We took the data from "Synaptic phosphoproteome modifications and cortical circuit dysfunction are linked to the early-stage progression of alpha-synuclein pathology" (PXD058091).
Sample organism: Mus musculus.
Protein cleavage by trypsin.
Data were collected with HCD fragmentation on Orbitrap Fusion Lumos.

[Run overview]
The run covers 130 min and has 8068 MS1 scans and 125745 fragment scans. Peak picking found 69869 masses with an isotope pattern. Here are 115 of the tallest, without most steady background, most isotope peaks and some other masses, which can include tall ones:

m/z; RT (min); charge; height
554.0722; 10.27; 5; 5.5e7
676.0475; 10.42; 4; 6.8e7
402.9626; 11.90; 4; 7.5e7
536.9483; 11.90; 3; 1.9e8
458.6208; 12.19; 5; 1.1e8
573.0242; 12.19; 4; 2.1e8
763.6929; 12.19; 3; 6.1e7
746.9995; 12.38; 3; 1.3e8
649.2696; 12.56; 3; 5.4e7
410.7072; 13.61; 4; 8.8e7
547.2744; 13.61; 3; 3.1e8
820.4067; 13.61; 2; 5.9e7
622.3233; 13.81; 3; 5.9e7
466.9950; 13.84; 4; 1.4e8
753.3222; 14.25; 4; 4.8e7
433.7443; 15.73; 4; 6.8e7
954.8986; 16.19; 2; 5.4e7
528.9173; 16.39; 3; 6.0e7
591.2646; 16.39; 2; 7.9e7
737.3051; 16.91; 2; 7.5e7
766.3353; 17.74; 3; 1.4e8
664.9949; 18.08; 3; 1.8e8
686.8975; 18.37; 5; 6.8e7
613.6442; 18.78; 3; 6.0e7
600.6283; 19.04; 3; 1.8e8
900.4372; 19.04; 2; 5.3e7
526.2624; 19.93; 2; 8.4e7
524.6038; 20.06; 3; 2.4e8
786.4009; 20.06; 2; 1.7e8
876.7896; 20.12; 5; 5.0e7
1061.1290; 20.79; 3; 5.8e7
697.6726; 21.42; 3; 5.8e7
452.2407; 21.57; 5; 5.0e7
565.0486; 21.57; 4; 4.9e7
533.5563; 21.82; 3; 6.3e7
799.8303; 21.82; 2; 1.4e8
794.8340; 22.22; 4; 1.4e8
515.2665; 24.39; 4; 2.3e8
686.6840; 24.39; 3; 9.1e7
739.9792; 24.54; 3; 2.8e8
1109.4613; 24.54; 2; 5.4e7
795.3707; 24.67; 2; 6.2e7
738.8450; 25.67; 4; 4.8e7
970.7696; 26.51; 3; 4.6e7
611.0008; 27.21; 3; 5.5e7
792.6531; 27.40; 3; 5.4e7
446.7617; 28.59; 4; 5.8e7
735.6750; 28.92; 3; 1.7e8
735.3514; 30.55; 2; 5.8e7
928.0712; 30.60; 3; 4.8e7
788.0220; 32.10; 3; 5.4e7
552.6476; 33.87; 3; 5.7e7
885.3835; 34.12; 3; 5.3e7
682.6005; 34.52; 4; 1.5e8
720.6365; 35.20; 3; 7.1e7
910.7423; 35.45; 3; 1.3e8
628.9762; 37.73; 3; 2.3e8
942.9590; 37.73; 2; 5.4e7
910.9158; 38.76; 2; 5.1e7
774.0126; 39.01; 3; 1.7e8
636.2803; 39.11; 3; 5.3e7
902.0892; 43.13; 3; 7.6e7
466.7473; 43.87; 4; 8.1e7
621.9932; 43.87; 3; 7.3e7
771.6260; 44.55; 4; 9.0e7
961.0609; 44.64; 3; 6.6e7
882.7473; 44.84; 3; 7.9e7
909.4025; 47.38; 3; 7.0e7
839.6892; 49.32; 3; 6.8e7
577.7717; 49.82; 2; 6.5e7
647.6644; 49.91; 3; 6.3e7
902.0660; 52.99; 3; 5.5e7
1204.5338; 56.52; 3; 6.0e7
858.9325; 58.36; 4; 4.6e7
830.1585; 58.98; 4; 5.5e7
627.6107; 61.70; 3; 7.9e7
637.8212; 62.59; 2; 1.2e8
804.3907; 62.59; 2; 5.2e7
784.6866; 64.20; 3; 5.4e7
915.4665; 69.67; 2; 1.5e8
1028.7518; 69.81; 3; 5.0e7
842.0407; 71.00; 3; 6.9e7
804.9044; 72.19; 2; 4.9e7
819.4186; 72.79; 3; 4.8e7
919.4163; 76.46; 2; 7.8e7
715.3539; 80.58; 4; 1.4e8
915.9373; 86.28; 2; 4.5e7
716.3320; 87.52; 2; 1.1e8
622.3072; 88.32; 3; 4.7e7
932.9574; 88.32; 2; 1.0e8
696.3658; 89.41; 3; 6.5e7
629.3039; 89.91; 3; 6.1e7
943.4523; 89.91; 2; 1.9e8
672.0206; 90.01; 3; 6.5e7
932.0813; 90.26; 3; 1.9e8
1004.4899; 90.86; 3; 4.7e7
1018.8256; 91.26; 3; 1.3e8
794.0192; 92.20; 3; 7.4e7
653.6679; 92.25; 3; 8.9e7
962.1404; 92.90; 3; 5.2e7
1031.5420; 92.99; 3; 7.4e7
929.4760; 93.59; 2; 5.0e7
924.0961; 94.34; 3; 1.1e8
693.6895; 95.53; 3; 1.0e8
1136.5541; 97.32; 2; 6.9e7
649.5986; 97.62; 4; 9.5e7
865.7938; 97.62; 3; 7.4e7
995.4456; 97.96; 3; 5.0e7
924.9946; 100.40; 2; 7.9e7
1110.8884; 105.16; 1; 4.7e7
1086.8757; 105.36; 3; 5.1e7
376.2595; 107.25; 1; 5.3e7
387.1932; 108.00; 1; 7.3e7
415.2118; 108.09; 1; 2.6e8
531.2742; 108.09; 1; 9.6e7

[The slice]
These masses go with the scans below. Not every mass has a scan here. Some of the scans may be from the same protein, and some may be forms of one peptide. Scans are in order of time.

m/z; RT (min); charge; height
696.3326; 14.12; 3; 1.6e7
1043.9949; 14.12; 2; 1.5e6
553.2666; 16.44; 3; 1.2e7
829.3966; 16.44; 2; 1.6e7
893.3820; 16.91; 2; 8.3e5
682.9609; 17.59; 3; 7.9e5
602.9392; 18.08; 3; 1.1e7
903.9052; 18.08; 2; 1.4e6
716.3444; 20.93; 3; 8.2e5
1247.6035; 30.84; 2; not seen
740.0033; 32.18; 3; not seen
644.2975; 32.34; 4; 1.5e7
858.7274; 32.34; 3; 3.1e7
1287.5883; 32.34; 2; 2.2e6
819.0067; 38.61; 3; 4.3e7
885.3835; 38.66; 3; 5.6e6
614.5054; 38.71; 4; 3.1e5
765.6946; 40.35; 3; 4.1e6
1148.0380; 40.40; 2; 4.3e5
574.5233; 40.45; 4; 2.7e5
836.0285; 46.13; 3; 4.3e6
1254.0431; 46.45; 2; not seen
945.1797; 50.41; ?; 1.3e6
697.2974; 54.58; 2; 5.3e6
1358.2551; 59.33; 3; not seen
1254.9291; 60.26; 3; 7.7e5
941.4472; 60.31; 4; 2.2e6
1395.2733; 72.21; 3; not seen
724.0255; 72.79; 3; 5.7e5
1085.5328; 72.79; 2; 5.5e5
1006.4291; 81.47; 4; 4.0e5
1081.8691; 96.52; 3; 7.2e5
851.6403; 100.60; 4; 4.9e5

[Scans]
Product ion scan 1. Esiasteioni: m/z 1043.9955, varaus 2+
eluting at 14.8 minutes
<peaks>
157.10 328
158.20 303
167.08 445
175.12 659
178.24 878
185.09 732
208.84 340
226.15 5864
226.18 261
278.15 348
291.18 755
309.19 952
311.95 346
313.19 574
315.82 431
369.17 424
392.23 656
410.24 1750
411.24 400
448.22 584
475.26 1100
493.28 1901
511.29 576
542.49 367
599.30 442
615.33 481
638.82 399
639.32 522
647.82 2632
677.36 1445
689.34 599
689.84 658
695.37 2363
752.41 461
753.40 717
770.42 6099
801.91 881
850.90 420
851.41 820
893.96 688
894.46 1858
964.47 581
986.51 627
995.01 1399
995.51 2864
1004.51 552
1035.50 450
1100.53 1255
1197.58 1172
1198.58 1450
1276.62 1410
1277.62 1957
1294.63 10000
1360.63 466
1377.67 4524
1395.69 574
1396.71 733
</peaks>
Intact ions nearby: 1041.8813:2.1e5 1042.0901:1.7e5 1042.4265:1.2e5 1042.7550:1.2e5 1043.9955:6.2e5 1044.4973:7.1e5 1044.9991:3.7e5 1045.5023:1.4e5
Annotation: 1294.63 -> y13, 770.42 -> y7, 226.15 -> internal PK, 1377.67 -> y14-H3PO4, 995.51 -> p-H3PO4++ isotope, 647.82 -> y13++, 695.37 -> b7-H3PO4, 1277.62 -> y13-NH3, 410.24 -> internal PSPK, 1198.58 -> y12 isotope, 1276.62 -> y13-H2O, 995.01 -> p-H3PO4++, 1100.53 -> y11, 1197.58 -> y12, 801.91 -> y16-H3PO4++, 851.41 -> y16++ isotope, 185.09 -> b2-H2O, 753.40 -> y7-NH3, 893.96 -> y18-H3PO4++, 175.12 -> y1, 689.84 -> y14-H3PO4++ isotope, 689.34 -> y14-H3PO4++, 448.22 -> y4, 313.19 -> internal SPK, 639.32 -> y13-H2O++ isotope, 752.41 -> y7-H2O, 599.30 -> y12++, 369.17 -> b4-H2O, 850.90 -> y16++, 638.82 -> y13-H2O++
Peptide candidates:
* TTPSPKT[Phospho]PPGSGEPPKSGER [fairly confident]

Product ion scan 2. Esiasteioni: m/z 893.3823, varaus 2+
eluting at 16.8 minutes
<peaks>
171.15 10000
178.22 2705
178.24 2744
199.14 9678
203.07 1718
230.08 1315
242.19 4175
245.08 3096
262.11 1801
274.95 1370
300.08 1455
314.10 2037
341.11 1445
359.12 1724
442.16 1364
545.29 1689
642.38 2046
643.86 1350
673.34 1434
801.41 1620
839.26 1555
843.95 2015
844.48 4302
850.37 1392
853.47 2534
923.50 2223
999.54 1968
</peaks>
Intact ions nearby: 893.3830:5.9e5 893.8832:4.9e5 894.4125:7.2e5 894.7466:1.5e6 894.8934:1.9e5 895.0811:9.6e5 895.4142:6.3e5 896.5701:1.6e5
Annotation: 171.15 -> a2, 199.14 -> b2, 242.19 -> internal LK, 245.08 -> y2-NH3, 853.47 -> b8-H2O, 642.38 -> b6, 999.54 -> b9, 262.11 -> y2, 359.12 -> y3-NH3, 203.07 -> internal SD, 230.08 -> internal DN
Peptide candidates:
* VVLKSDTQQS[Phospho]EDNNE [tentative]
* VVLKSDT[Phospho]QQSEDNNE [doubtful]

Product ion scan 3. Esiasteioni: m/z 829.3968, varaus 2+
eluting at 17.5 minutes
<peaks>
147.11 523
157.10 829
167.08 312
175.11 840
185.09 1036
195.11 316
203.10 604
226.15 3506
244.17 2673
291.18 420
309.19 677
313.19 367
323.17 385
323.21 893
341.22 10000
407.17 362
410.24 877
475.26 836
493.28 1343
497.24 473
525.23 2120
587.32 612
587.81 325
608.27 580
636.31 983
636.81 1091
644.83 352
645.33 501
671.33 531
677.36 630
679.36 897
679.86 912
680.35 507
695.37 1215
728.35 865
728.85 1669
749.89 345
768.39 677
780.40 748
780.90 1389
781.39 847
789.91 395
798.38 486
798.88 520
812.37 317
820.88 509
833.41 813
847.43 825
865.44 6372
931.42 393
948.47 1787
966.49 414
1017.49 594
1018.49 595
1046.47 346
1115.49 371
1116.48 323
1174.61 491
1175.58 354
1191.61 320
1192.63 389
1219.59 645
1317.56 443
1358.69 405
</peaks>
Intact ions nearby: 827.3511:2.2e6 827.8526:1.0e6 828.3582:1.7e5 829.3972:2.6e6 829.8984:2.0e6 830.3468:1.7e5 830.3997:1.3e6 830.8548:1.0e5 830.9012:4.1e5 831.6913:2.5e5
Relative to scan 1, the neutral mass is about 429.20 Da lighter. Shifted by that mass, divided by the ion's charge: scan 1's y7 to 341.22 (y3 here), y11 to 671.33 (y7 here), y12 to 768.39 (y8 here), y13 to 865.44 (y9 here), y16++ to 636.31 (y12++ here).
Annotation: 341.22 -> y3, 865.44 -> y9, 226.15 -> y2-H2O, 244.17 -> y2, 525.23 -> internal PPGSGE, 948.47 -> y10-H3PO4, 780.90 -> p-H3PO4++ isotope, 695.37 -> b7-H3PO4, 636.81 -> y12++ isotope, 185.09 -> b2-H2O, 636.31 -> y12++, 679.86 -> y14-H3PO4++ isotope, 679.36 -> y14-H3PO4++, 323.21 -> y3-H2O, 410.24 -> internal PSPK, 728.35 -> y14++, 175.11 -> a2, 847.43 -> y9-H2O, 780.40 -> p-H3PO4++, 768.39 -> y8, 1219.59 -> b13-H3PO4, 587.32 -> y12-H3PO4++, 203.10 -> b2, 671.33 -> y7, 147.11 -> y1, 820.88 -> p-NH3++, 1317.56 -> b13, 313.19 -> internal SPK, 407.17 -> internal PKT[Phospho], 195.11 -> internal PP
Peptide candidates:
* TTPSPKT[Phospho]PPGSGEPPK [confident]

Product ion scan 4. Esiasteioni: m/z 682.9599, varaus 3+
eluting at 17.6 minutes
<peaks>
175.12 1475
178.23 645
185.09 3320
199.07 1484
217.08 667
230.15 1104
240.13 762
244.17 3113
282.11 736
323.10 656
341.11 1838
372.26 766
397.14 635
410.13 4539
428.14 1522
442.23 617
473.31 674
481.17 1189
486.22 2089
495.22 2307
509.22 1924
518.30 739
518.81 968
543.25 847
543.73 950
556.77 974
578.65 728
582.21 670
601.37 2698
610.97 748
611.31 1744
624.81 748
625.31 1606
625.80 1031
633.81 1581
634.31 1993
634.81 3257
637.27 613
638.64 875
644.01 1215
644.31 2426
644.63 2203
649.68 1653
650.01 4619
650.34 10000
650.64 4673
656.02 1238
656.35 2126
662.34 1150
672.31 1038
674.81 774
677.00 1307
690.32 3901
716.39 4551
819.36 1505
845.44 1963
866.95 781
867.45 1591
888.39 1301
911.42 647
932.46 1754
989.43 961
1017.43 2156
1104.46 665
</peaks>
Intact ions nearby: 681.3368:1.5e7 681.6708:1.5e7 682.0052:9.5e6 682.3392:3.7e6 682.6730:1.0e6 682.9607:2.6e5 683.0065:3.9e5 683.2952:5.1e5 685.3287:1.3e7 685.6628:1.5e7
Annotation: 716.39 -> y7, 690.32 -> b6, 244.17 -> y2, 601.37 -> y6, 1017.43 -> b9-H3PO4, 486.22 -> b4, 845.44 -> y8, 509.22 -> b9-H3PO4++, 932.46 -> y9, 819.36 -> b7, 888.39 -> b8-H3PO4, 672.31 -> b6-H2O, 543.25 -> b5, 372.26 -> y3, 473.31 -> y4, 1104.46 -> b10-H3PO4
Peptide candidates:
* ERAEGFES[Phospho]ESEDGATKPK [fairly confident]

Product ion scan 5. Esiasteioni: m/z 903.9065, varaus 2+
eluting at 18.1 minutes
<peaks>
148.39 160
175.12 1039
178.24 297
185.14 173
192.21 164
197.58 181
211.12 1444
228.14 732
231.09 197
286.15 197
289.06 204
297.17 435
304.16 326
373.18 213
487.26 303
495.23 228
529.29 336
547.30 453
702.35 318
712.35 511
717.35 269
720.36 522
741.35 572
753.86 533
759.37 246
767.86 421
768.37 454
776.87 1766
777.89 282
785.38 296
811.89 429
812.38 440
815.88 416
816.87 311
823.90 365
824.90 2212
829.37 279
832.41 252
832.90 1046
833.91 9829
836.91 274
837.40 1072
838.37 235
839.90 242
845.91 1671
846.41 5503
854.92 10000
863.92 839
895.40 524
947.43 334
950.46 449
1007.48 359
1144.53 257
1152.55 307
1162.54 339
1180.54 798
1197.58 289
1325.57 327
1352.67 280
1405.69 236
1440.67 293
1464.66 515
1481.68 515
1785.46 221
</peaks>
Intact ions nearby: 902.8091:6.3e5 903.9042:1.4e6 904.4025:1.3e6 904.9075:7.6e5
Annotation: 854.92 -> p-H3PO4++, 211.12 -> b2-NH3, 175.12 -> y1, 1180.54 -> b10, 228.14 -> b2, 741.35 -> y12-H3PO4++, 720.36 -> b6, 1481.68 -> y12-H3PO4, 950.46 -> b8, 297.17 -> b3-H2O, 767.86 -> b13-H3PO4++, 529.29 -> y4-H3PO4, 304.16 -> y2, 702.35 -> b6-H2O, 1152.55 -> a10, 759.37 -> y6-H3PO4, 495.23 -> y8-H3PO4++, 286.15 -> y2-H2O
Peptide candidates:
* ARSYIETETES[Phospho]RER [fairly confident]
* ARSYIETET[Phospho]ESRER [doubtful]

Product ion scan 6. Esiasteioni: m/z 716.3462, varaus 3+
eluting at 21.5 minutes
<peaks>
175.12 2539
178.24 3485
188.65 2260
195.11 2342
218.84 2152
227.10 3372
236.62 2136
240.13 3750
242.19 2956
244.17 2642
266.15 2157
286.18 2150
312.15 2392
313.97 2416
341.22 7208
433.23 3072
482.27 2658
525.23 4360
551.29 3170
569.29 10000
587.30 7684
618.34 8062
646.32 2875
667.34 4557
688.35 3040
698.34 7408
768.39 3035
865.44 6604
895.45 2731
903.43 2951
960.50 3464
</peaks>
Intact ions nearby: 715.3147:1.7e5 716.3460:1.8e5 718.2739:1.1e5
Annotation: 341.22 -> y3, 865.44 -> y9, 525.23 -> internal PPGSGE, 551.29 -> b10++, 433.23 -> y9++, 768.39 -> y8, 244.17 -> y2
Peptide candidates:
* IPAKTTPS[Phospho]PKT[Phospho]PPGSGEPPK [tentative]
* IPAKT[Phospho]T[Phospho]PSPKTPPGSGEPPK [doubtful]
* IPAKTT[Phospho]PS[Phospho]PKTPPGSGEPPK [doubtful]
* IPAKTT[Phospho]PSPKT[Phospho]PPGSGEPPK [doubtful]

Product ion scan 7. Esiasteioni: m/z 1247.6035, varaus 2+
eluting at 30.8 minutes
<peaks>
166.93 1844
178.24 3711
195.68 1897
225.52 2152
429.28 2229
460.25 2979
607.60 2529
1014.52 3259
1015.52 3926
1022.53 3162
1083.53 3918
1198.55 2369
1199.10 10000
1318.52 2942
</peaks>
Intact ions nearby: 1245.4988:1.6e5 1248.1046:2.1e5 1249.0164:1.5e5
Annotation: 1015.52 -> y10 isotope, 1083.53 -> y11-H3PO4, 1014.52 -> y10, 1022.53 -> b10, 460.25 -> y4
Peptide candidates:
* AKTDHGAEIVYKS[Phospho]PVVSGDTSPR [tentative]

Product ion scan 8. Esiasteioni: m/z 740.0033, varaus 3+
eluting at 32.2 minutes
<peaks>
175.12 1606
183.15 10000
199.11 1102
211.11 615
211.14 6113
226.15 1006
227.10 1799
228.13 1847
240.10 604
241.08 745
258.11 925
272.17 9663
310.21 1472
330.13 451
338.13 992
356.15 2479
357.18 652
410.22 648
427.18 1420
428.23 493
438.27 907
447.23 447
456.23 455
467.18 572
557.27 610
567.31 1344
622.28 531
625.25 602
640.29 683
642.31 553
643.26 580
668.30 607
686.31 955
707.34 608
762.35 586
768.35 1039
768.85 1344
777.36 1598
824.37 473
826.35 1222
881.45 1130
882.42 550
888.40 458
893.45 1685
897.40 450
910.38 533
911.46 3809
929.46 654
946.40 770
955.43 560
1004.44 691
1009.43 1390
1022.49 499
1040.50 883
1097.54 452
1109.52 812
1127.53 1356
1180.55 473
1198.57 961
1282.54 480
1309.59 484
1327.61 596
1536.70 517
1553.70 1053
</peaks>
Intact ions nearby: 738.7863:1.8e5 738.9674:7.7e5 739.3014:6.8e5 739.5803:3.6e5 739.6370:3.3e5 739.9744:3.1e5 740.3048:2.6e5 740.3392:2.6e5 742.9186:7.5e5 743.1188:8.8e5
Annotation: 183.15 -> a2, 272.17 -> y2, 211.14 -> b2, 911.46 -> y8-H3PO4, 356.15 -> internal EPE, 228.13 -> internal VQ, 227.10 -> internal EP, 175.12 -> y1, 777.36 -> y14-H3PO4++, 310.21 -> b3, 427.18 -> internal PEEA, 1009.43 -> y8, 1127.53 -> y10-H3PO4, 567.31 -> b5, 826.35 -> y14++, 199.11 -> internal EP-CO, 1553.70 -> y14-H3PO4, 226.15 -> internal PK, 338.13 -> internal EPE-H2O, 1198.57 -> y11-H3PO4, 686.31 -> y6-H3PO4, 258.11 -> internal QE, 438.27 -> b4, 1040.50 -> y9-H3PO4, 1004.44 -> y17++, 357.18 -> internal VQE, 557.27 -> y5-H3PO4, 707.34 -> p-H3PO4+++, 240.10 -> internal QE-H2O, 1327.61 -> y12-H3PO4, 643.26 -> internal PEEASE, 428.23 -> y4-H3PO4, 456.23 -> y8-H3PO4++, 330.13 -> internal EEA
Peptide candidates:
* PIVQEPEEASEPKEESS[Phospho]PR [fairly confident]
* PIVQEPEEASEPKEES[Phospho]SPR [doubtful]

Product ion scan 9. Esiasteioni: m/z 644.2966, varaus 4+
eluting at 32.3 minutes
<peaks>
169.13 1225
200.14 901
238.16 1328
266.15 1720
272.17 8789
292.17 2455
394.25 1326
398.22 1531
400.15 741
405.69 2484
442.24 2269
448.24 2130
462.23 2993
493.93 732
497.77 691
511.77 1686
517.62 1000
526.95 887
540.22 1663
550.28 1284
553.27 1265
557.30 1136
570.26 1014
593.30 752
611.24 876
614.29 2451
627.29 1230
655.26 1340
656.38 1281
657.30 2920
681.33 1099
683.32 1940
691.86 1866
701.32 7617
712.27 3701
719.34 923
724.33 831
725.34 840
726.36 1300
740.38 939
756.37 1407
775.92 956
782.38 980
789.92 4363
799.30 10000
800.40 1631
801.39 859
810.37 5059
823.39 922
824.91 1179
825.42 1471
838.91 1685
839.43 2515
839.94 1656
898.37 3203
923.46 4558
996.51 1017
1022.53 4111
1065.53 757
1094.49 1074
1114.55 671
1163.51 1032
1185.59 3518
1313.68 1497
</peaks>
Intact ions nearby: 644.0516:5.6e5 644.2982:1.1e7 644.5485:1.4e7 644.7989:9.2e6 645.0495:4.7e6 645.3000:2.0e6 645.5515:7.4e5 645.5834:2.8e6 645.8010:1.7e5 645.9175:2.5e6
Annotation: 799.30 -> y7, 272.17 -> y2, 701.32 -> y7-H3PO4, 810.37 -> b8, 923.46 -> b9, 789.92 -> b15-H3PO4++, 1022.53 -> b10, 712.27 -> y6, 1185.59 -> b11, 898.37 -> y8, 462.23 -> b9++, 405.69 -> b8++, 292.17 -> internal YK, 614.29 -> y6-H3PO4, 442.24 -> y4-H3PO4, 691.86 -> b13-H3PO4++, 511.77 -> b10++, 838.91 -> b15++, 540.22 -> y4, 1313.68 -> b12, 553.27 -> b5, 681.33 -> b7, 1094.49 -> y10, 1163.51 -> y11-H3PO4, 996.51 -> y10-H3PO4, 782.38 -> a8, 740.38 -> b14-H3PO4++, 200.14 -> b2, 593.30 -> b11++, 400.15 -> y7++
Peptide candidates:
* AKTDHGAEIVYKS[Phospho]PVVSGDTS[Phospho]PR [fairly confident]
* AKTDHGAEIVYKS[Phospho]PVVSGDT[Phospho]SPR [doubtful]

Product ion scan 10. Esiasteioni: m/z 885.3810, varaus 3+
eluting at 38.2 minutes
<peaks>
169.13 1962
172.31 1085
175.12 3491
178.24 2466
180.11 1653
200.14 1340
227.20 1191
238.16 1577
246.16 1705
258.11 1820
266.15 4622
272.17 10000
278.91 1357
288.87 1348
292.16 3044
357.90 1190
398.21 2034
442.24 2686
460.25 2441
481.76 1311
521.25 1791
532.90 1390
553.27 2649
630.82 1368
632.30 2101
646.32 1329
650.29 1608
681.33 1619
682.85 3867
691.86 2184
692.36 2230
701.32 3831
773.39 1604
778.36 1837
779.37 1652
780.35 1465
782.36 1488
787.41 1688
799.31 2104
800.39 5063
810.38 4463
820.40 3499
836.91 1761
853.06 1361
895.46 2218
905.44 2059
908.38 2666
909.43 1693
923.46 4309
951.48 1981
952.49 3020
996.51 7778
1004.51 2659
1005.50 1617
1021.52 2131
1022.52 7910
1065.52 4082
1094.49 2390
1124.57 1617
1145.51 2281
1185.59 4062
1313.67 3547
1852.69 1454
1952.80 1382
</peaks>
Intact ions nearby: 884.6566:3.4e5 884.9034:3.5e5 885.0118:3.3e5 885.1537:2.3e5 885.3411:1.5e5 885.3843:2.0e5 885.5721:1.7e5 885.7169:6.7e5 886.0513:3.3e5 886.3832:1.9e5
Relative to scan 9, the neutral mass is about 79.96 Da heavier. Recurring here: scan 9's b5, b7, b8, b9, b10, y2, y7 and y10.
Annotation: 272.17 -> y2, 1022.52 -> b10, 996.51 -> y10-H3PO4, 800.39 -> y8-H3PO4, 810.38 -> b8, 923.46 -> b9, 701.32 -> y7-H3PO4, 175.12 -> y1, 442.24 -> y4-H2O, 1004.51 -> b10-H2O, 553.27 -> b5, 460.25 -> y4, 1094.49 -> y10, 895.46 -> a9, 799.31 -> y7, 632.30 -> y6, 905.44 -> b9-H2O, 258.11 -> internal GAE, 681.33 -> b7, 1005.50 -> b10-NH3, 200.14 -> b2
Peptide candidates:
* AKTDHGAEIVY[Phospho]KS[Phospho]PVVS[Phospho]GDTSPR [tentative]

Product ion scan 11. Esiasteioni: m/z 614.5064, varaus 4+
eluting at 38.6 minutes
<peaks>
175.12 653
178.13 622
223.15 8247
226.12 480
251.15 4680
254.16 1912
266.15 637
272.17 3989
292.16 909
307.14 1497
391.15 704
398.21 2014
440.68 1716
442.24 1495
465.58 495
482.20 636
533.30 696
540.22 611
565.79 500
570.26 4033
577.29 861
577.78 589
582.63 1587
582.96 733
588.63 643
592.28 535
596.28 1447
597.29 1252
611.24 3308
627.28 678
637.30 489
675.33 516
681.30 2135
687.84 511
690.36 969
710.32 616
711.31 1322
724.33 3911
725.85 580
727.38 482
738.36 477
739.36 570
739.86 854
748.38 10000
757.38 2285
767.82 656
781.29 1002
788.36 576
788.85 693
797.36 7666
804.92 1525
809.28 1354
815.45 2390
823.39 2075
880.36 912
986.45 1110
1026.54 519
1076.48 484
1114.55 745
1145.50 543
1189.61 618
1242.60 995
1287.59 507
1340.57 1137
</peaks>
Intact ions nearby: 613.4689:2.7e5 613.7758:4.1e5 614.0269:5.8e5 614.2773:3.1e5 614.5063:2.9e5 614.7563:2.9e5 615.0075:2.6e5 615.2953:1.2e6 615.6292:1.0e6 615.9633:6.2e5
Annotation: 272.17 -> y2, 724.33 -> b7, 611.24 -> b6, 823.39 -> b8, 254.16 -> y2-H2O, 440.68 -> y8-H3PO4++, 442.24 -> y4-H3PO4, 986.45 -> b9, 781.29 -> y7-H3PO4, 690.36 -> b13-H3PO4++, 880.36 -> y8-H3PO4, 1114.55 -> b10, 391.15 -> y7-H3PO4++, 767.82 -> y13-H3PO4++, 175.12 -> y1, 482.20 -> b5, 540.22 -> y4, 592.28 -> b11-H3PO4++, 1076.48 -> y10-H3PO4
Peptide candidates:
* TDHGAEIVYKS[Phospho]PVVS[Phospho]GDTS[Phospho]PR [fairly confident]
* TDHGAEIVYKS[Phospho]PVVS[Phospho]GDT[Phospho]SPR [doubtful]

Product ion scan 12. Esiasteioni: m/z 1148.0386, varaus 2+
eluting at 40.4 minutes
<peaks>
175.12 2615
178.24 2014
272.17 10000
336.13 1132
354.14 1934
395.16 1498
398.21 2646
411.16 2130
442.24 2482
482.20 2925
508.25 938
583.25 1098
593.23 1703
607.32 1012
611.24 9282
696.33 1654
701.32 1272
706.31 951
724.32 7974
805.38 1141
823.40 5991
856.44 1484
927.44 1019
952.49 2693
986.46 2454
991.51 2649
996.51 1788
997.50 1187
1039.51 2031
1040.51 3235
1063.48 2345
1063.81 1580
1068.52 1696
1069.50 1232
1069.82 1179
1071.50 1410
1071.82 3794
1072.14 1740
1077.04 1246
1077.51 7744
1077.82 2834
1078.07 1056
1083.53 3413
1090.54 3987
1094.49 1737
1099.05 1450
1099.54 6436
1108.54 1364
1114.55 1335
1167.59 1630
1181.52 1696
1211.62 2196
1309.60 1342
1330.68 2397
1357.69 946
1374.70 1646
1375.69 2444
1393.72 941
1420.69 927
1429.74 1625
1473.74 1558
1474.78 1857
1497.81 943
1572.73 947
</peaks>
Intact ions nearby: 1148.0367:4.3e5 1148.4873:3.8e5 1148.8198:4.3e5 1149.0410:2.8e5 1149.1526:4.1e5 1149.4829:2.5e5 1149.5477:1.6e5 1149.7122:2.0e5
Compared with scan 11, this peptide measures about 159.93 Da lighter. Recurring here: that scan's b5, b6, b7, b8, b9, b10, y1 and y2.
Annotation: 272.17 -> y2, 611.24 -> b6, 724.32 -> b7, 823.40 -> b8, 482.20 -> b5, 175.12 -> y1, 442.24 -> y4-H3PO4, 986.46 -> b9, 411.16 -> b4, 354.14 -> b3, 996.51 -> y10-H3PO4, 1094.49 -> y10, 593.23 -> b6-H2O, 1181.52 -> y11, 696.33 -> a7, 1374.70 -> y13-H3PO4, 395.16 -> internal HGAE, 1099.05 -> p-H3PO4++, 1114.55 -> b10, 701.32 -> y7-H3PO4, 805.38 -> b8-H2O, 336.13 -> b3-H2O, 583.25 -> a6, 706.31 -> b7-H2O
Peptide candidates:
* TDHGAEIVYKSPVVSGDTS[Phospho]PR [fairly confident]

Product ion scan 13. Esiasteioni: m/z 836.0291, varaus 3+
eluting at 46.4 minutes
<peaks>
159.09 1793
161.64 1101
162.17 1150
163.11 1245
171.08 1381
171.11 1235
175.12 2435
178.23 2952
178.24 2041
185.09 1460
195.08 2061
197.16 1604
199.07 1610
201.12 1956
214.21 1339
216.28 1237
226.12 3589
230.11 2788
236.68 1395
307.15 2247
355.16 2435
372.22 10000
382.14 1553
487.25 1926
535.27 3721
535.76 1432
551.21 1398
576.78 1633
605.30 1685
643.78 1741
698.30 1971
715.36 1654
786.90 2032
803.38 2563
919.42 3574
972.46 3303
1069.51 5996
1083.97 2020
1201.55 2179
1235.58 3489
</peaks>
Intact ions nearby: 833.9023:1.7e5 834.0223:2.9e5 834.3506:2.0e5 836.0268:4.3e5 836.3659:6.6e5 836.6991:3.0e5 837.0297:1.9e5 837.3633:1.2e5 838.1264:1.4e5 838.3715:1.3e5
Annotation: 372.22 -> y3, 1069.51 -> y10, 535.27 -> y10++, 226.12 -> internal PGA, 972.46 -> y9, 230.11 -> b2, 803.38 -> p-H3PO4+++, 355.16 -> internal PGAE, 487.25 -> y4, 715.36 -> y6, 576.78 -> y11-H3PO4++
Peptide candidates:
* TQDQQEYYVTT[Phospho]PGAEVEDPQK [tentative]
* TQDQQEY[Phospho]YVTTPGAEVEDPQK [doubtful]
* TQDQQEYY[Phospho]VTTPGAEVEDPQK [doubtful]
* TQDQQEYYVT[Phospho]TPGAEVEDPQK [doubtful]

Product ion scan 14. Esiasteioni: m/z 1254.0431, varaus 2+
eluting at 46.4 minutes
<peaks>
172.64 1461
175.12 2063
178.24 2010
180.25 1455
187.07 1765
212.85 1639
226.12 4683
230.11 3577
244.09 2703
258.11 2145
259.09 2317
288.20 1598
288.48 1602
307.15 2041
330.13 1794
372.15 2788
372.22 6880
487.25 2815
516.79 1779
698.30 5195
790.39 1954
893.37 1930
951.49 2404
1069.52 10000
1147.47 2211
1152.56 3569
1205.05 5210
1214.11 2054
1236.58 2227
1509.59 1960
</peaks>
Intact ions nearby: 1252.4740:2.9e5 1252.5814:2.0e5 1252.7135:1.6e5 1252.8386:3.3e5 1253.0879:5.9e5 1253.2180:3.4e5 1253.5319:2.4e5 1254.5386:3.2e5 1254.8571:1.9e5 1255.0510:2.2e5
Annotation: 1069.52 -> y10, 372.22 -> y3, 226.12 -> internal PGA, 230.11 -> b2, 1152.56 -> y11-H3PO4, 487.25 -> y4, 372.15 -> internal QDQ, 258.11 -> internal GAE, 893.37 -> b7
Peptide candidates:
* TQDQQEYYVTT[Phospho]PGAEVEDPQK selected as M+1 [leaning]

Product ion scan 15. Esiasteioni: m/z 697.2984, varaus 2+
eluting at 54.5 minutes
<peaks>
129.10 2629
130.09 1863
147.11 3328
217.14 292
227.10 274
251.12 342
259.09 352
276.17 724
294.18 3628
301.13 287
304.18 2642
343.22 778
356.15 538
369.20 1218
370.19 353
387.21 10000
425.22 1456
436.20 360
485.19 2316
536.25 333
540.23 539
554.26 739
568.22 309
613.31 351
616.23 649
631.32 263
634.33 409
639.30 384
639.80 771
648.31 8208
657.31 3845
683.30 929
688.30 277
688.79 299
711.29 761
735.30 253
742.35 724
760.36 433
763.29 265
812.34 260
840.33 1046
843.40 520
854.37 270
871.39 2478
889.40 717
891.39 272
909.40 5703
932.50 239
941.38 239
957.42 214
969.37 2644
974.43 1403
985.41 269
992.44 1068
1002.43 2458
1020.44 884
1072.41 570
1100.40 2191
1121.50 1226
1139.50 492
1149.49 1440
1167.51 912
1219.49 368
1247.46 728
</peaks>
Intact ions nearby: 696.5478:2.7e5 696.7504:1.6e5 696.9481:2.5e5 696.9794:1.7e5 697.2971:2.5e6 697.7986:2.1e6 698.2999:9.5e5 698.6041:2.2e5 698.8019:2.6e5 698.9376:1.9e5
Annotation: 387.21 -> b3-H3PO4, 648.31 -> p-H3PO4++, 909.40 -> y7, 294.18 -> y2, 147.11 -> y1, 969.37 -> b7, 304.18 -> b2, 129.10 -> y1-H2O, 871.39 -> b7-H3PO4, 1002.43 -> b8-H3PO4, 485.19 -> b3, 1100.40 -> b8, 130.09 -> y1-NH3, 425.22 -> y3, 1149.49 -> b9-H3PO4, 992.44 -> y8-H3PO4, 840.33 -> b6, 683.30 -> y5, 711.29 -> b5, 554.26 -> y4, 1247.46 -> b9, 742.35 -> b6-H3PO4, 616.23 -> internal PEEEM, 1072.41 -> y8-H2O, 356.15 -> b5++, 1139.50 -> y9-H3PO4, 1219.49 -> a9, 436.20 -> b7-H3PO4++, 259.09 -> internal EE, 613.31 -> b5-H3PO4, 536.25 -> y4-H2O, 227.10 -> internal PE, 891.39 -> y7-H2O, 812.34 -> y6, 941.38 -> a7
Peptide candidates:
* RFT[Phospho]PEEEMFK [confident]

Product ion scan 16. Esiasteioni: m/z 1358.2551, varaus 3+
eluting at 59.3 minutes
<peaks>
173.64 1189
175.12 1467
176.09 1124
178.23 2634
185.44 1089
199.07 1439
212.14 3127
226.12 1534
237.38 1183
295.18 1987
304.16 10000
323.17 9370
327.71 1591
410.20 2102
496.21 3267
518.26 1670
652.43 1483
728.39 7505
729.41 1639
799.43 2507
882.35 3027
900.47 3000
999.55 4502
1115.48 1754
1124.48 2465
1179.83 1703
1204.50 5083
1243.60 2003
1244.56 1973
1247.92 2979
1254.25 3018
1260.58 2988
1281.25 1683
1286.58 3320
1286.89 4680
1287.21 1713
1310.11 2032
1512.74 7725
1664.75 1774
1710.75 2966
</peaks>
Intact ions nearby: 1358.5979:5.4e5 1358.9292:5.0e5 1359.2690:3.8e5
Annotation: 304.16 -> y2, 323.17 -> internal PPQ, 1512.74 -> y14, 728.39 -> y6, 999.55 -> y9, 496.21 -> internal PPADD, 900.47 -> y8, 799.43 -> y7, 1243.60 -> y11, 518.26 -> y4, 175.12 -> y1, 199.07 -> b2-H3PO4
Peptide candidates:
* ES[Phospho]PPQPPADDGAEEPGSETSDAKSTPTAEDVTAPLVDER [tentative]
* ESPPQPPADDGAEEPGSETSDAKST[Phospho]PTAEDVTAPLVDER [doubtful]
* ESPPQPPADDGAEEPGSETSDAKS[Phospho]TPTAEDVTAPLVDER [doubtful]
* ESPPQPPADDGAEEPGSETS[Phospho]DAKSTPTAEDVTAPLVDER [doubtful]

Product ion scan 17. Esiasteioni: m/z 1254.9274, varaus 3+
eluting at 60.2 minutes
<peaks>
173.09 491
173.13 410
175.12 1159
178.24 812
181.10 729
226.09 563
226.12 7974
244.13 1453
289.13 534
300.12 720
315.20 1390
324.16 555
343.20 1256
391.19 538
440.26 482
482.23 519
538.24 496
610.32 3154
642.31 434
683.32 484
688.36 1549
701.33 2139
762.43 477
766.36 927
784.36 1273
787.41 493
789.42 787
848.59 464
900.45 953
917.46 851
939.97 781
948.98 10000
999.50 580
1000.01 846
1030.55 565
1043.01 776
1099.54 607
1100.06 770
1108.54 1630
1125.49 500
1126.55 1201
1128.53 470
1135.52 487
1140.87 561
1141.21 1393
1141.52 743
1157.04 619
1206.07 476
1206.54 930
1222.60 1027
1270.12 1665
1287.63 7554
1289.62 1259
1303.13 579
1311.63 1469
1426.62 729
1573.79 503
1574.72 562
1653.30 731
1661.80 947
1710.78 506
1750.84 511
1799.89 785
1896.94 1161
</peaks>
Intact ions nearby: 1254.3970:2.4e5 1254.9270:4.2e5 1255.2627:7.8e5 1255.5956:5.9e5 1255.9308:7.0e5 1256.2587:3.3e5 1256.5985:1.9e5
Annotation: 948.98 -> y17++, 226.12 -> b3-H2O, 1287.63 -> y11, 610.32 -> internal PPEGTK, 701.33 -> internal PDSLC[Carbamidomethyl]K, 1270.12 -> y23++, 688.36 -> y6, 1311.63 -> y24-H3PO4++, 244.13 -> b3, 315.20 -> a4, 343.20 -> b4, 1126.55 -> b11-H3PO4, 1896.94 -> y17, 175.12 -> y1, 900.45 -> y16++, 1661.80 -> y30-H3PO4++, 1206.54 -> b11-H2O, 917.46 -> y8, 1000.01 -> y18++ isotope, 789.42 -> y7, 1799.89 -> y16, 939.97 -> y17-H2O++, 1043.01 -> y19++, 300.12 -> internal PDS, 1099.54 -> y20++, 999.50 -> y18++, 1030.55 -> y9, 324.16 -> internal PPE, 391.19 -> y3, 289.13 -> internal C[Carbamidomethyl]K, 482.23 -> internal PPEGT, 1710.78 -> y30++, 1573.79 -> y14, 787.41 -> y14++, 173.09 -> b2, 642.31 -> b7
Peptide candidates:
* ATAVPDSLC[Carbamidomethyl]KT[Phospho]PEDISTPPEGTKPC[Carbamidomethyl]LQTPVTSER [confident]

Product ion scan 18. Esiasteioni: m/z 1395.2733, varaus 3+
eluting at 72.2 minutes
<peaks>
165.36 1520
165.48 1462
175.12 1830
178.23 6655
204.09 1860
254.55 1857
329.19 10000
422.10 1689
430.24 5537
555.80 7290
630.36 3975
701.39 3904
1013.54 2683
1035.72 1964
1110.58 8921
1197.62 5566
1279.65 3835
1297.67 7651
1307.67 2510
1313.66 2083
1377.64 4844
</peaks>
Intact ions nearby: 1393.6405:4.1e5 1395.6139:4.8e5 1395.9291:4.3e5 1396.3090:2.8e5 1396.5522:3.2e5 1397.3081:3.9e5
Annotation: 329.19 -> y3, 1110.58 -> y11, 555.80 -> y11++, 1197.62 -> y12, 430.24 -> y4, 630.36 -> y6, 1013.54 -> y10, 175.12 -> y1
Peptide candidates:
* EGWGQDRLGSEEEVDEDLTVDESS[Phospho]QDSPPSQASLTPGR selected as M+1 [doubtful]
* EGWGQDRLGS[Phospho]EEEVDEDLTVDESSQDSPPSQASLTPGR selected as M+1 [doubtful]
* EGWGQDRLGSEEEVDEDLTVDES[Phospho]SQDSPPSQASLTPGR selected as M+1 [doubtful]
* EGWGQDRLGSEEEVDEDLT[Phospho]VDESSQDSPPSQASLTPGR selected as M+1 [doubtful]

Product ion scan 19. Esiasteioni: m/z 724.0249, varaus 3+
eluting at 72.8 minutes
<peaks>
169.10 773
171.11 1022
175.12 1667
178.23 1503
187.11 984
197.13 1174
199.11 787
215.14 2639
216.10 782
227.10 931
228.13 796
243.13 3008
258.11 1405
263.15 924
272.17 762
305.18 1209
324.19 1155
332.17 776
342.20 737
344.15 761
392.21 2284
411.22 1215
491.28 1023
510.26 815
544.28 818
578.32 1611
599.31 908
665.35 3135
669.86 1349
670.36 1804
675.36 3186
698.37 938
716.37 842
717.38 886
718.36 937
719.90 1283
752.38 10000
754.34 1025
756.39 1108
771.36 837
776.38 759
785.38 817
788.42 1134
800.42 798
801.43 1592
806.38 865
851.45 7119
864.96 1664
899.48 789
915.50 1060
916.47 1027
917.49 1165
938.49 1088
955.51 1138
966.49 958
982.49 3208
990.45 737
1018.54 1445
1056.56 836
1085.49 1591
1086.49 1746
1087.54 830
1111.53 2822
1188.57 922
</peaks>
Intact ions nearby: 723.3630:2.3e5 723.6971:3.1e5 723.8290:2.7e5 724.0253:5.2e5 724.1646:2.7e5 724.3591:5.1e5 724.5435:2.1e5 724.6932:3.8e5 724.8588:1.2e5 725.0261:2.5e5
Annotation: 752.38 -> y8, 851.45 -> y9, 982.49 -> y10, 665.35 -> y7, 243.13 -> b2, 1111.53 -> y11, 215.14 -> a2, 392.21 -> y4, 578.32 -> y6, 258.11 -> internal QE, 411.22 -> b4-H2O, 305.18 -> y3, 324.19 -> b3-H2O, 491.28 -> y5, 187.11 -> internal VS, 698.37 -> b7-H2O, 1188.57 -> b12, 599.31 -> b6-H2O, 216.10 -> internal SGA, 169.10 -> internal VS-H2O, 344.15 -> internal SGAQ, 342.20 -> b3
Peptide candidates:
* ELVSSTVSGAQEMVSSSVSSAK [confident]

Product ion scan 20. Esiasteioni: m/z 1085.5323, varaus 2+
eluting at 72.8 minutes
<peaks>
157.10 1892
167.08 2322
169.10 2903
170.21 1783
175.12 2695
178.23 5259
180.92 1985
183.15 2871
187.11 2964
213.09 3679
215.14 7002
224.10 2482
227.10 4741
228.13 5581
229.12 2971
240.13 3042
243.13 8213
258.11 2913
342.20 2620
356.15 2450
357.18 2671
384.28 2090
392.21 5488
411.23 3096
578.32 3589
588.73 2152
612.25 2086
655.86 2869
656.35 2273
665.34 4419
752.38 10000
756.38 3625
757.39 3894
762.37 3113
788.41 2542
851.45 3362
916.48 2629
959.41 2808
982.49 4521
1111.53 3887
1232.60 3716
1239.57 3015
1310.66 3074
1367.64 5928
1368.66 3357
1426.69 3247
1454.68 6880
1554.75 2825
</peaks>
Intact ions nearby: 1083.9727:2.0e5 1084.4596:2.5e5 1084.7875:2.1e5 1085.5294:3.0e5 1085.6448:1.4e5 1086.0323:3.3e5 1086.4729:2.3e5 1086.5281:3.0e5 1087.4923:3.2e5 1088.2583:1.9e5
The same neutral mass as scan 19, in a different charge state and at about the same time. The peaks in common include scan 19's b3, y4, y6, y7, y8, y9, y10 and y11.
Annotation: 752.38 -> y8, 243.13 -> b2, 215.14 -> a2, 1454.68 -> y15, 1367.64 -> y14, 392.21 -> y4, 982.49 -> y10, 665.34 -> y7, 1111.53 -> y11, 578.32 -> y6, 851.45 -> y9, 411.23 -> b4-H2O, 1239.57 -> y12, 187.11 -> internal VS, 258.11 -> internal QE, 169.10 -> internal VS-H2O, 342.20 -> b3
Peptide candidates:
* ELVSSTVSGAQEMVSSSVSSAK [confident]

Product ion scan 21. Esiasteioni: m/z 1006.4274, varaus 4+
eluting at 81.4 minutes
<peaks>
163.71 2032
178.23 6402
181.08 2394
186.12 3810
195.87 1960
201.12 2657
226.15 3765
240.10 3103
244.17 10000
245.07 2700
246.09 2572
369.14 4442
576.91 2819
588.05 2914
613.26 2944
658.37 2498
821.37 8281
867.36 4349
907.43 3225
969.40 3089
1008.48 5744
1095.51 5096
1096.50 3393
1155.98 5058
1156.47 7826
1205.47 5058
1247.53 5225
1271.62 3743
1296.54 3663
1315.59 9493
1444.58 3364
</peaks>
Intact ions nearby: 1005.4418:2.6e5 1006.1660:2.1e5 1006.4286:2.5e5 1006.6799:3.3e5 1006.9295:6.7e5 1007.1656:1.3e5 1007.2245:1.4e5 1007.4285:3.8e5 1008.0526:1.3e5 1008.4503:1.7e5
Annotation: 244.17 -> y2, 1315.59 -> y11, 1156.47 -> b21-H3PO4++ isotope, 1008.48 -> y8, 1095.51 -> y9, 1155.98 -> b21-H3PO4++, 369.14 -> b3-H2O, 226.15 -> y2-H2O, 1444.58 -> b13, 907.43 -> y7, 240.10 -> b2-H2O, 969.40 -> b18-H3PO4++
Peptide candidates:
* EQEASKESESSDHPPMVS[Phospho]EEDISVGYSTFQDC[Carbamidomethyl]LPK [doubtful]
* EQEASKES[Phospho]ESSDHPPMVSEEDISVGYSTFQDC[Carbamidomethyl]LPK [doubtful]
* EQEASKESES[Phospho]SDHPPMVSEEDISVGYSTFQDC[Carbamidomethyl]LPK [doubtful]
* EQEASKESESS[Phospho]DHPPMVSEEDISVGYSTFQDC[Carbamidomethyl]LPK [doubtful]

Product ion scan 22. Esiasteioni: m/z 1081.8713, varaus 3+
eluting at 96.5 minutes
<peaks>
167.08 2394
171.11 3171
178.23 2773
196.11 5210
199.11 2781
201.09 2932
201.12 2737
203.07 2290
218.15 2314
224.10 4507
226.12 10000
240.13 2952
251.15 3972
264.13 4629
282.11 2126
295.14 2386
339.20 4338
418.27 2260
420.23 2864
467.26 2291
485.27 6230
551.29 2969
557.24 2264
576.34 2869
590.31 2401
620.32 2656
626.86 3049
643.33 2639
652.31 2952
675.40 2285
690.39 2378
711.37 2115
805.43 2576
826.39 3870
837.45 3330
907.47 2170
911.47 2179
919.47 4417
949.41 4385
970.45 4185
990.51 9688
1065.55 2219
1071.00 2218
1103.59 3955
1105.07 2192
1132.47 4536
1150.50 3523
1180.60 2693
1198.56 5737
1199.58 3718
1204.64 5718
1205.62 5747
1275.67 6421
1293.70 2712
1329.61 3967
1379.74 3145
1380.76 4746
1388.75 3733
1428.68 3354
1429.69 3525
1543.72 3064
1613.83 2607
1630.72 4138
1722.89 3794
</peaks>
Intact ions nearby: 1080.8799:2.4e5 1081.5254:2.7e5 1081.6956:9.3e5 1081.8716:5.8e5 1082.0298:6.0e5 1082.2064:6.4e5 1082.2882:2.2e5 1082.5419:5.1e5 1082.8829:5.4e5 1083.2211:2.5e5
Annotation: 990.51 -> y10, 1275.67 -> y13, 1198.56 -> b12, 1204.64 -> y12, 919.47 -> y9, 339.20 -> internal PQL, 970.45 -> b10, 1630.72 -> b16, 251.15 -> b2, 1329.61 -> b13, 1103.59 -> y11, 826.39 -> b8, 1388.75 -> y14, 1429.69 -> b14 isotope, 1428.68 -> b14, 1543.72 -> b15, 551.29 -> b5, 576.34 -> y6, 201.12 -> y2-NH3, 620.32 -> b6-H2O, 218.15 -> y2, 675.40 -> y7, 418.27 -> y4, 1065.55 -> b11-H2O, 1071.00 -> b21++
Peptide candidates:
* HLSNVSSTGSIDMVDSPQLATLADEVSASLAK [confident]

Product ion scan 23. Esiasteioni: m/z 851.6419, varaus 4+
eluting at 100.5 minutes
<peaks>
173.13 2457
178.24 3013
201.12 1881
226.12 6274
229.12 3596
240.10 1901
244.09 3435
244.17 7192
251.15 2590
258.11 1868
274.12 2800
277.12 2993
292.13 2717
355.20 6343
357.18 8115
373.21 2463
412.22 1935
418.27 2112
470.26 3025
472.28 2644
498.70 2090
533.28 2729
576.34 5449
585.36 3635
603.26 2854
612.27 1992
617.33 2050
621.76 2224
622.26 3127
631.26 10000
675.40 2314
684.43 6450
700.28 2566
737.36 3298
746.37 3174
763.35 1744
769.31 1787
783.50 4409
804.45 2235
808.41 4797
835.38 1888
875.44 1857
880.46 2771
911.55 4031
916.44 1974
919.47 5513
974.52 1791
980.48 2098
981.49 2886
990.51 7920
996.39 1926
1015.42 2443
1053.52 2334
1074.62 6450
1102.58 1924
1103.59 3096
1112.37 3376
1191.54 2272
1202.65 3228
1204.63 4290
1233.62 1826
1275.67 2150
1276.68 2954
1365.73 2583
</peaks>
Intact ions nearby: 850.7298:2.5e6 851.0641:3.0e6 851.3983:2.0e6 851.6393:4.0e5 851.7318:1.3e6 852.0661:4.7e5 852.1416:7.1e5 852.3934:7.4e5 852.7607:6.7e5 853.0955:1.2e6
Annotation: 631.26 -> b5, 990.51 -> y10, 919.47 -> y9, 576.34 -> y6, 1204.63 -> y12, 1103.59 -> y11, 1276.68 -> y13 isotope, 603.26 -> a5, 533.28 -> b5-H3PO4, 472.28 -> y5-NH3, 251.15 -> b2, 700.28 -> b6-H2O, 675.40 -> y7, 804.45 -> y8, 1275.67 -> y13, 418.27 -> y4, 201.12 -> y2-NH3, 763.35 -> b15-H3PO4++
Peptide candidates:
* HLS[Phospho]NVSSTGSIDMVDS[Phospho]PQLATLADEVSASLAK [doubtful]
* HLS[Phospho]NVS[Phospho]STGSIDMVDSPQLATLADEVSASLAK [doubtful]
* HLS[Phospho]NVSSTGS[Phospho]IDMVDSPQLATLADEVSASLAK [doubtful]
* HLS[Phospho]NVSS[Phospho]TGSIDMVDSPQLATLADEVSASLAK [doubtful]

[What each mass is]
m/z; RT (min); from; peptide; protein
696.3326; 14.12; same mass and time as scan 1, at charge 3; TTPSPKT[Phospho]PPGSGEPPKSGER; Mapt
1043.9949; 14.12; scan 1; TTPSPKT[Phospho]PPGSGEPPKSGER; Mapt
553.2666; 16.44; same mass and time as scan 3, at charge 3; TTPSPKT[Phospho]PPGSGEPPK; Mapt
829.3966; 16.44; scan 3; TTPSPKT[Phospho]PPGSGEPPK; Mapt
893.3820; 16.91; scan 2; VVLKSDTQQS[Phospho]EDNNE (site uncertain); Ank2
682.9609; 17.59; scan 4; ERAEGFES[Phospho]ESEDGATKPK; Ank2
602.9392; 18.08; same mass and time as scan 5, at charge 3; ARSYIETETES[Phospho]RER (site uncertain); Ank2
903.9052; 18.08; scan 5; ARSYIETETES[Phospho]RER (site uncertain); Ank2
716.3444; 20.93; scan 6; IPAKTTPS[Phospho]PKT[Phospho]PPGSGEPPK (only a guess); Mapt, if the peptide is right
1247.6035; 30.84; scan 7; AKTDHGAEIVYKS[Phospho]PVVSGDTSPR (uncertain); Mapt, if the peptide is right
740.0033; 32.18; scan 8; PIVQEPEEASEPKEESS[Phospho]PR (site uncertain); Ank2
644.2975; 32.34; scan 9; AKTDHGAEIVYKS[Phospho]PVVSGDTS[Phospho]PR (site uncertain); Mapt
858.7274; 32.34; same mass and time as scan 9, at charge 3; AKTDHGAEIVYKS[Phospho]PVVSGDTS[Phospho]PR (site uncertain); Mapt
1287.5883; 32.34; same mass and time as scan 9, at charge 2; AKTDHGAEIVYKS[Phospho]PVVSGDTS[Phospho]PR (site uncertain); Mapt
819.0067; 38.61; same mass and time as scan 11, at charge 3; TDHGAEIVYKS[Phospho]PVVS[Phospho]GDTS[Phospho]PR (site uncertain); Mapt
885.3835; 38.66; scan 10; AKTDHGAEIVY[Phospho]KS[Phospho]PVVS[Phospho]GDTSPR (uncertain); Mapt, if the peptide is right
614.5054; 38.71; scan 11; TDHGAEIVYKS[Phospho]PVVS[Phospho]GDTS[Phospho]PR (site uncertain); Mapt
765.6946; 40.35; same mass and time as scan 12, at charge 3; TDHGAEIVYKSPVVSGDTS[Phospho]PR; Mapt
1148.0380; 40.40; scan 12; TDHGAEIVYKSPVVSGDTS[Phospho]PR; Mapt
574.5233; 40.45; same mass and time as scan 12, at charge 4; TDHGAEIVYKSPVVSGDTS[Phospho]PR; Mapt
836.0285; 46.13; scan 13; TQDQQEYYVTT[Phospho]PGAEVEDPQK (site uncertain); Ank2
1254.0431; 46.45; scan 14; TQDQQEYYVTT[Phospho]PGAEVEDPQK selected as M+1 (uncertain); Ank2, if the peptide is right
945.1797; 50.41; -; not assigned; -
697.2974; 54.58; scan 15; RFT[Phospho]PEEEMFK; Ank2
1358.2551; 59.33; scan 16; ES[Phospho]PPQPPADDGAEEPGSETSDAKSTPTAEDVTAPLVDER (only a guess); Mapt, if the peptide is right
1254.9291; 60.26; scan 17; ATAVPDSLC[Carbamidomethyl]KT[Phospho]PEDISTPPEGTKPC[Carbamidomethyl]LQTPVTSER; Ank2
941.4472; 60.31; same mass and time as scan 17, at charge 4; ATAVPDSLC[Carbamidomethyl]KT[Phospho]PEDISTPPEGTKPC[Carbamidomethyl]LQTPVTSER; Ank2
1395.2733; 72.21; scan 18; EGWGQDRLGSEEEVDEDLTVDESS[Phospho]QDSPPSQASLTPGR selected as M+1 (only a guess); Mapt, if the peptide is right
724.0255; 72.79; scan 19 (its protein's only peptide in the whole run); ELVSSTVSGAQEMVSSSVSSAK; Plin3 (rests on one peptide)
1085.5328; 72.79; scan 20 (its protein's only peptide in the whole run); ELVSSTVSGAQEMVSSSVSSAK; Plin3 (rests on one peptide)
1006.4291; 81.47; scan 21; EQEASKESESSDHPPMVS[Phospho]EEDISVGYSTFQDC[Carbamidomethyl]LPK (only a guess); Ank2, if the peptide is right
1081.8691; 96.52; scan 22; HLSNVSSTGSIDMVDSPQLATLADEVSASLAK; Mapt
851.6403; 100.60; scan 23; HLS[Phospho]NVSSTGSIDMVDS[Phospho]PQLATLADEVSASLAK (only a guess); Mapt, if the peptide is right

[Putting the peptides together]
- Scans 1, 3, 9, 11, 12 and 22: 5 peptides of Microtubule-associated protein tau (Mapt, P10637). These scans cover residues 467-486 and 676-730 of its 733 residues. Scans 6, 7, 10, 16, 18 and 23 may belong here too.
- Scans 2, 4, 5, 8, 13, 15 and 17: 7 peptides of Ankyrin-2 (Ank2, Q8C8R3). These scans cover residues 2540-2549, 3360-3389, 3708-3762, 3765-3783 and 3884-3898 of its 3898 residues. Scans 14 and 21 may belong here too.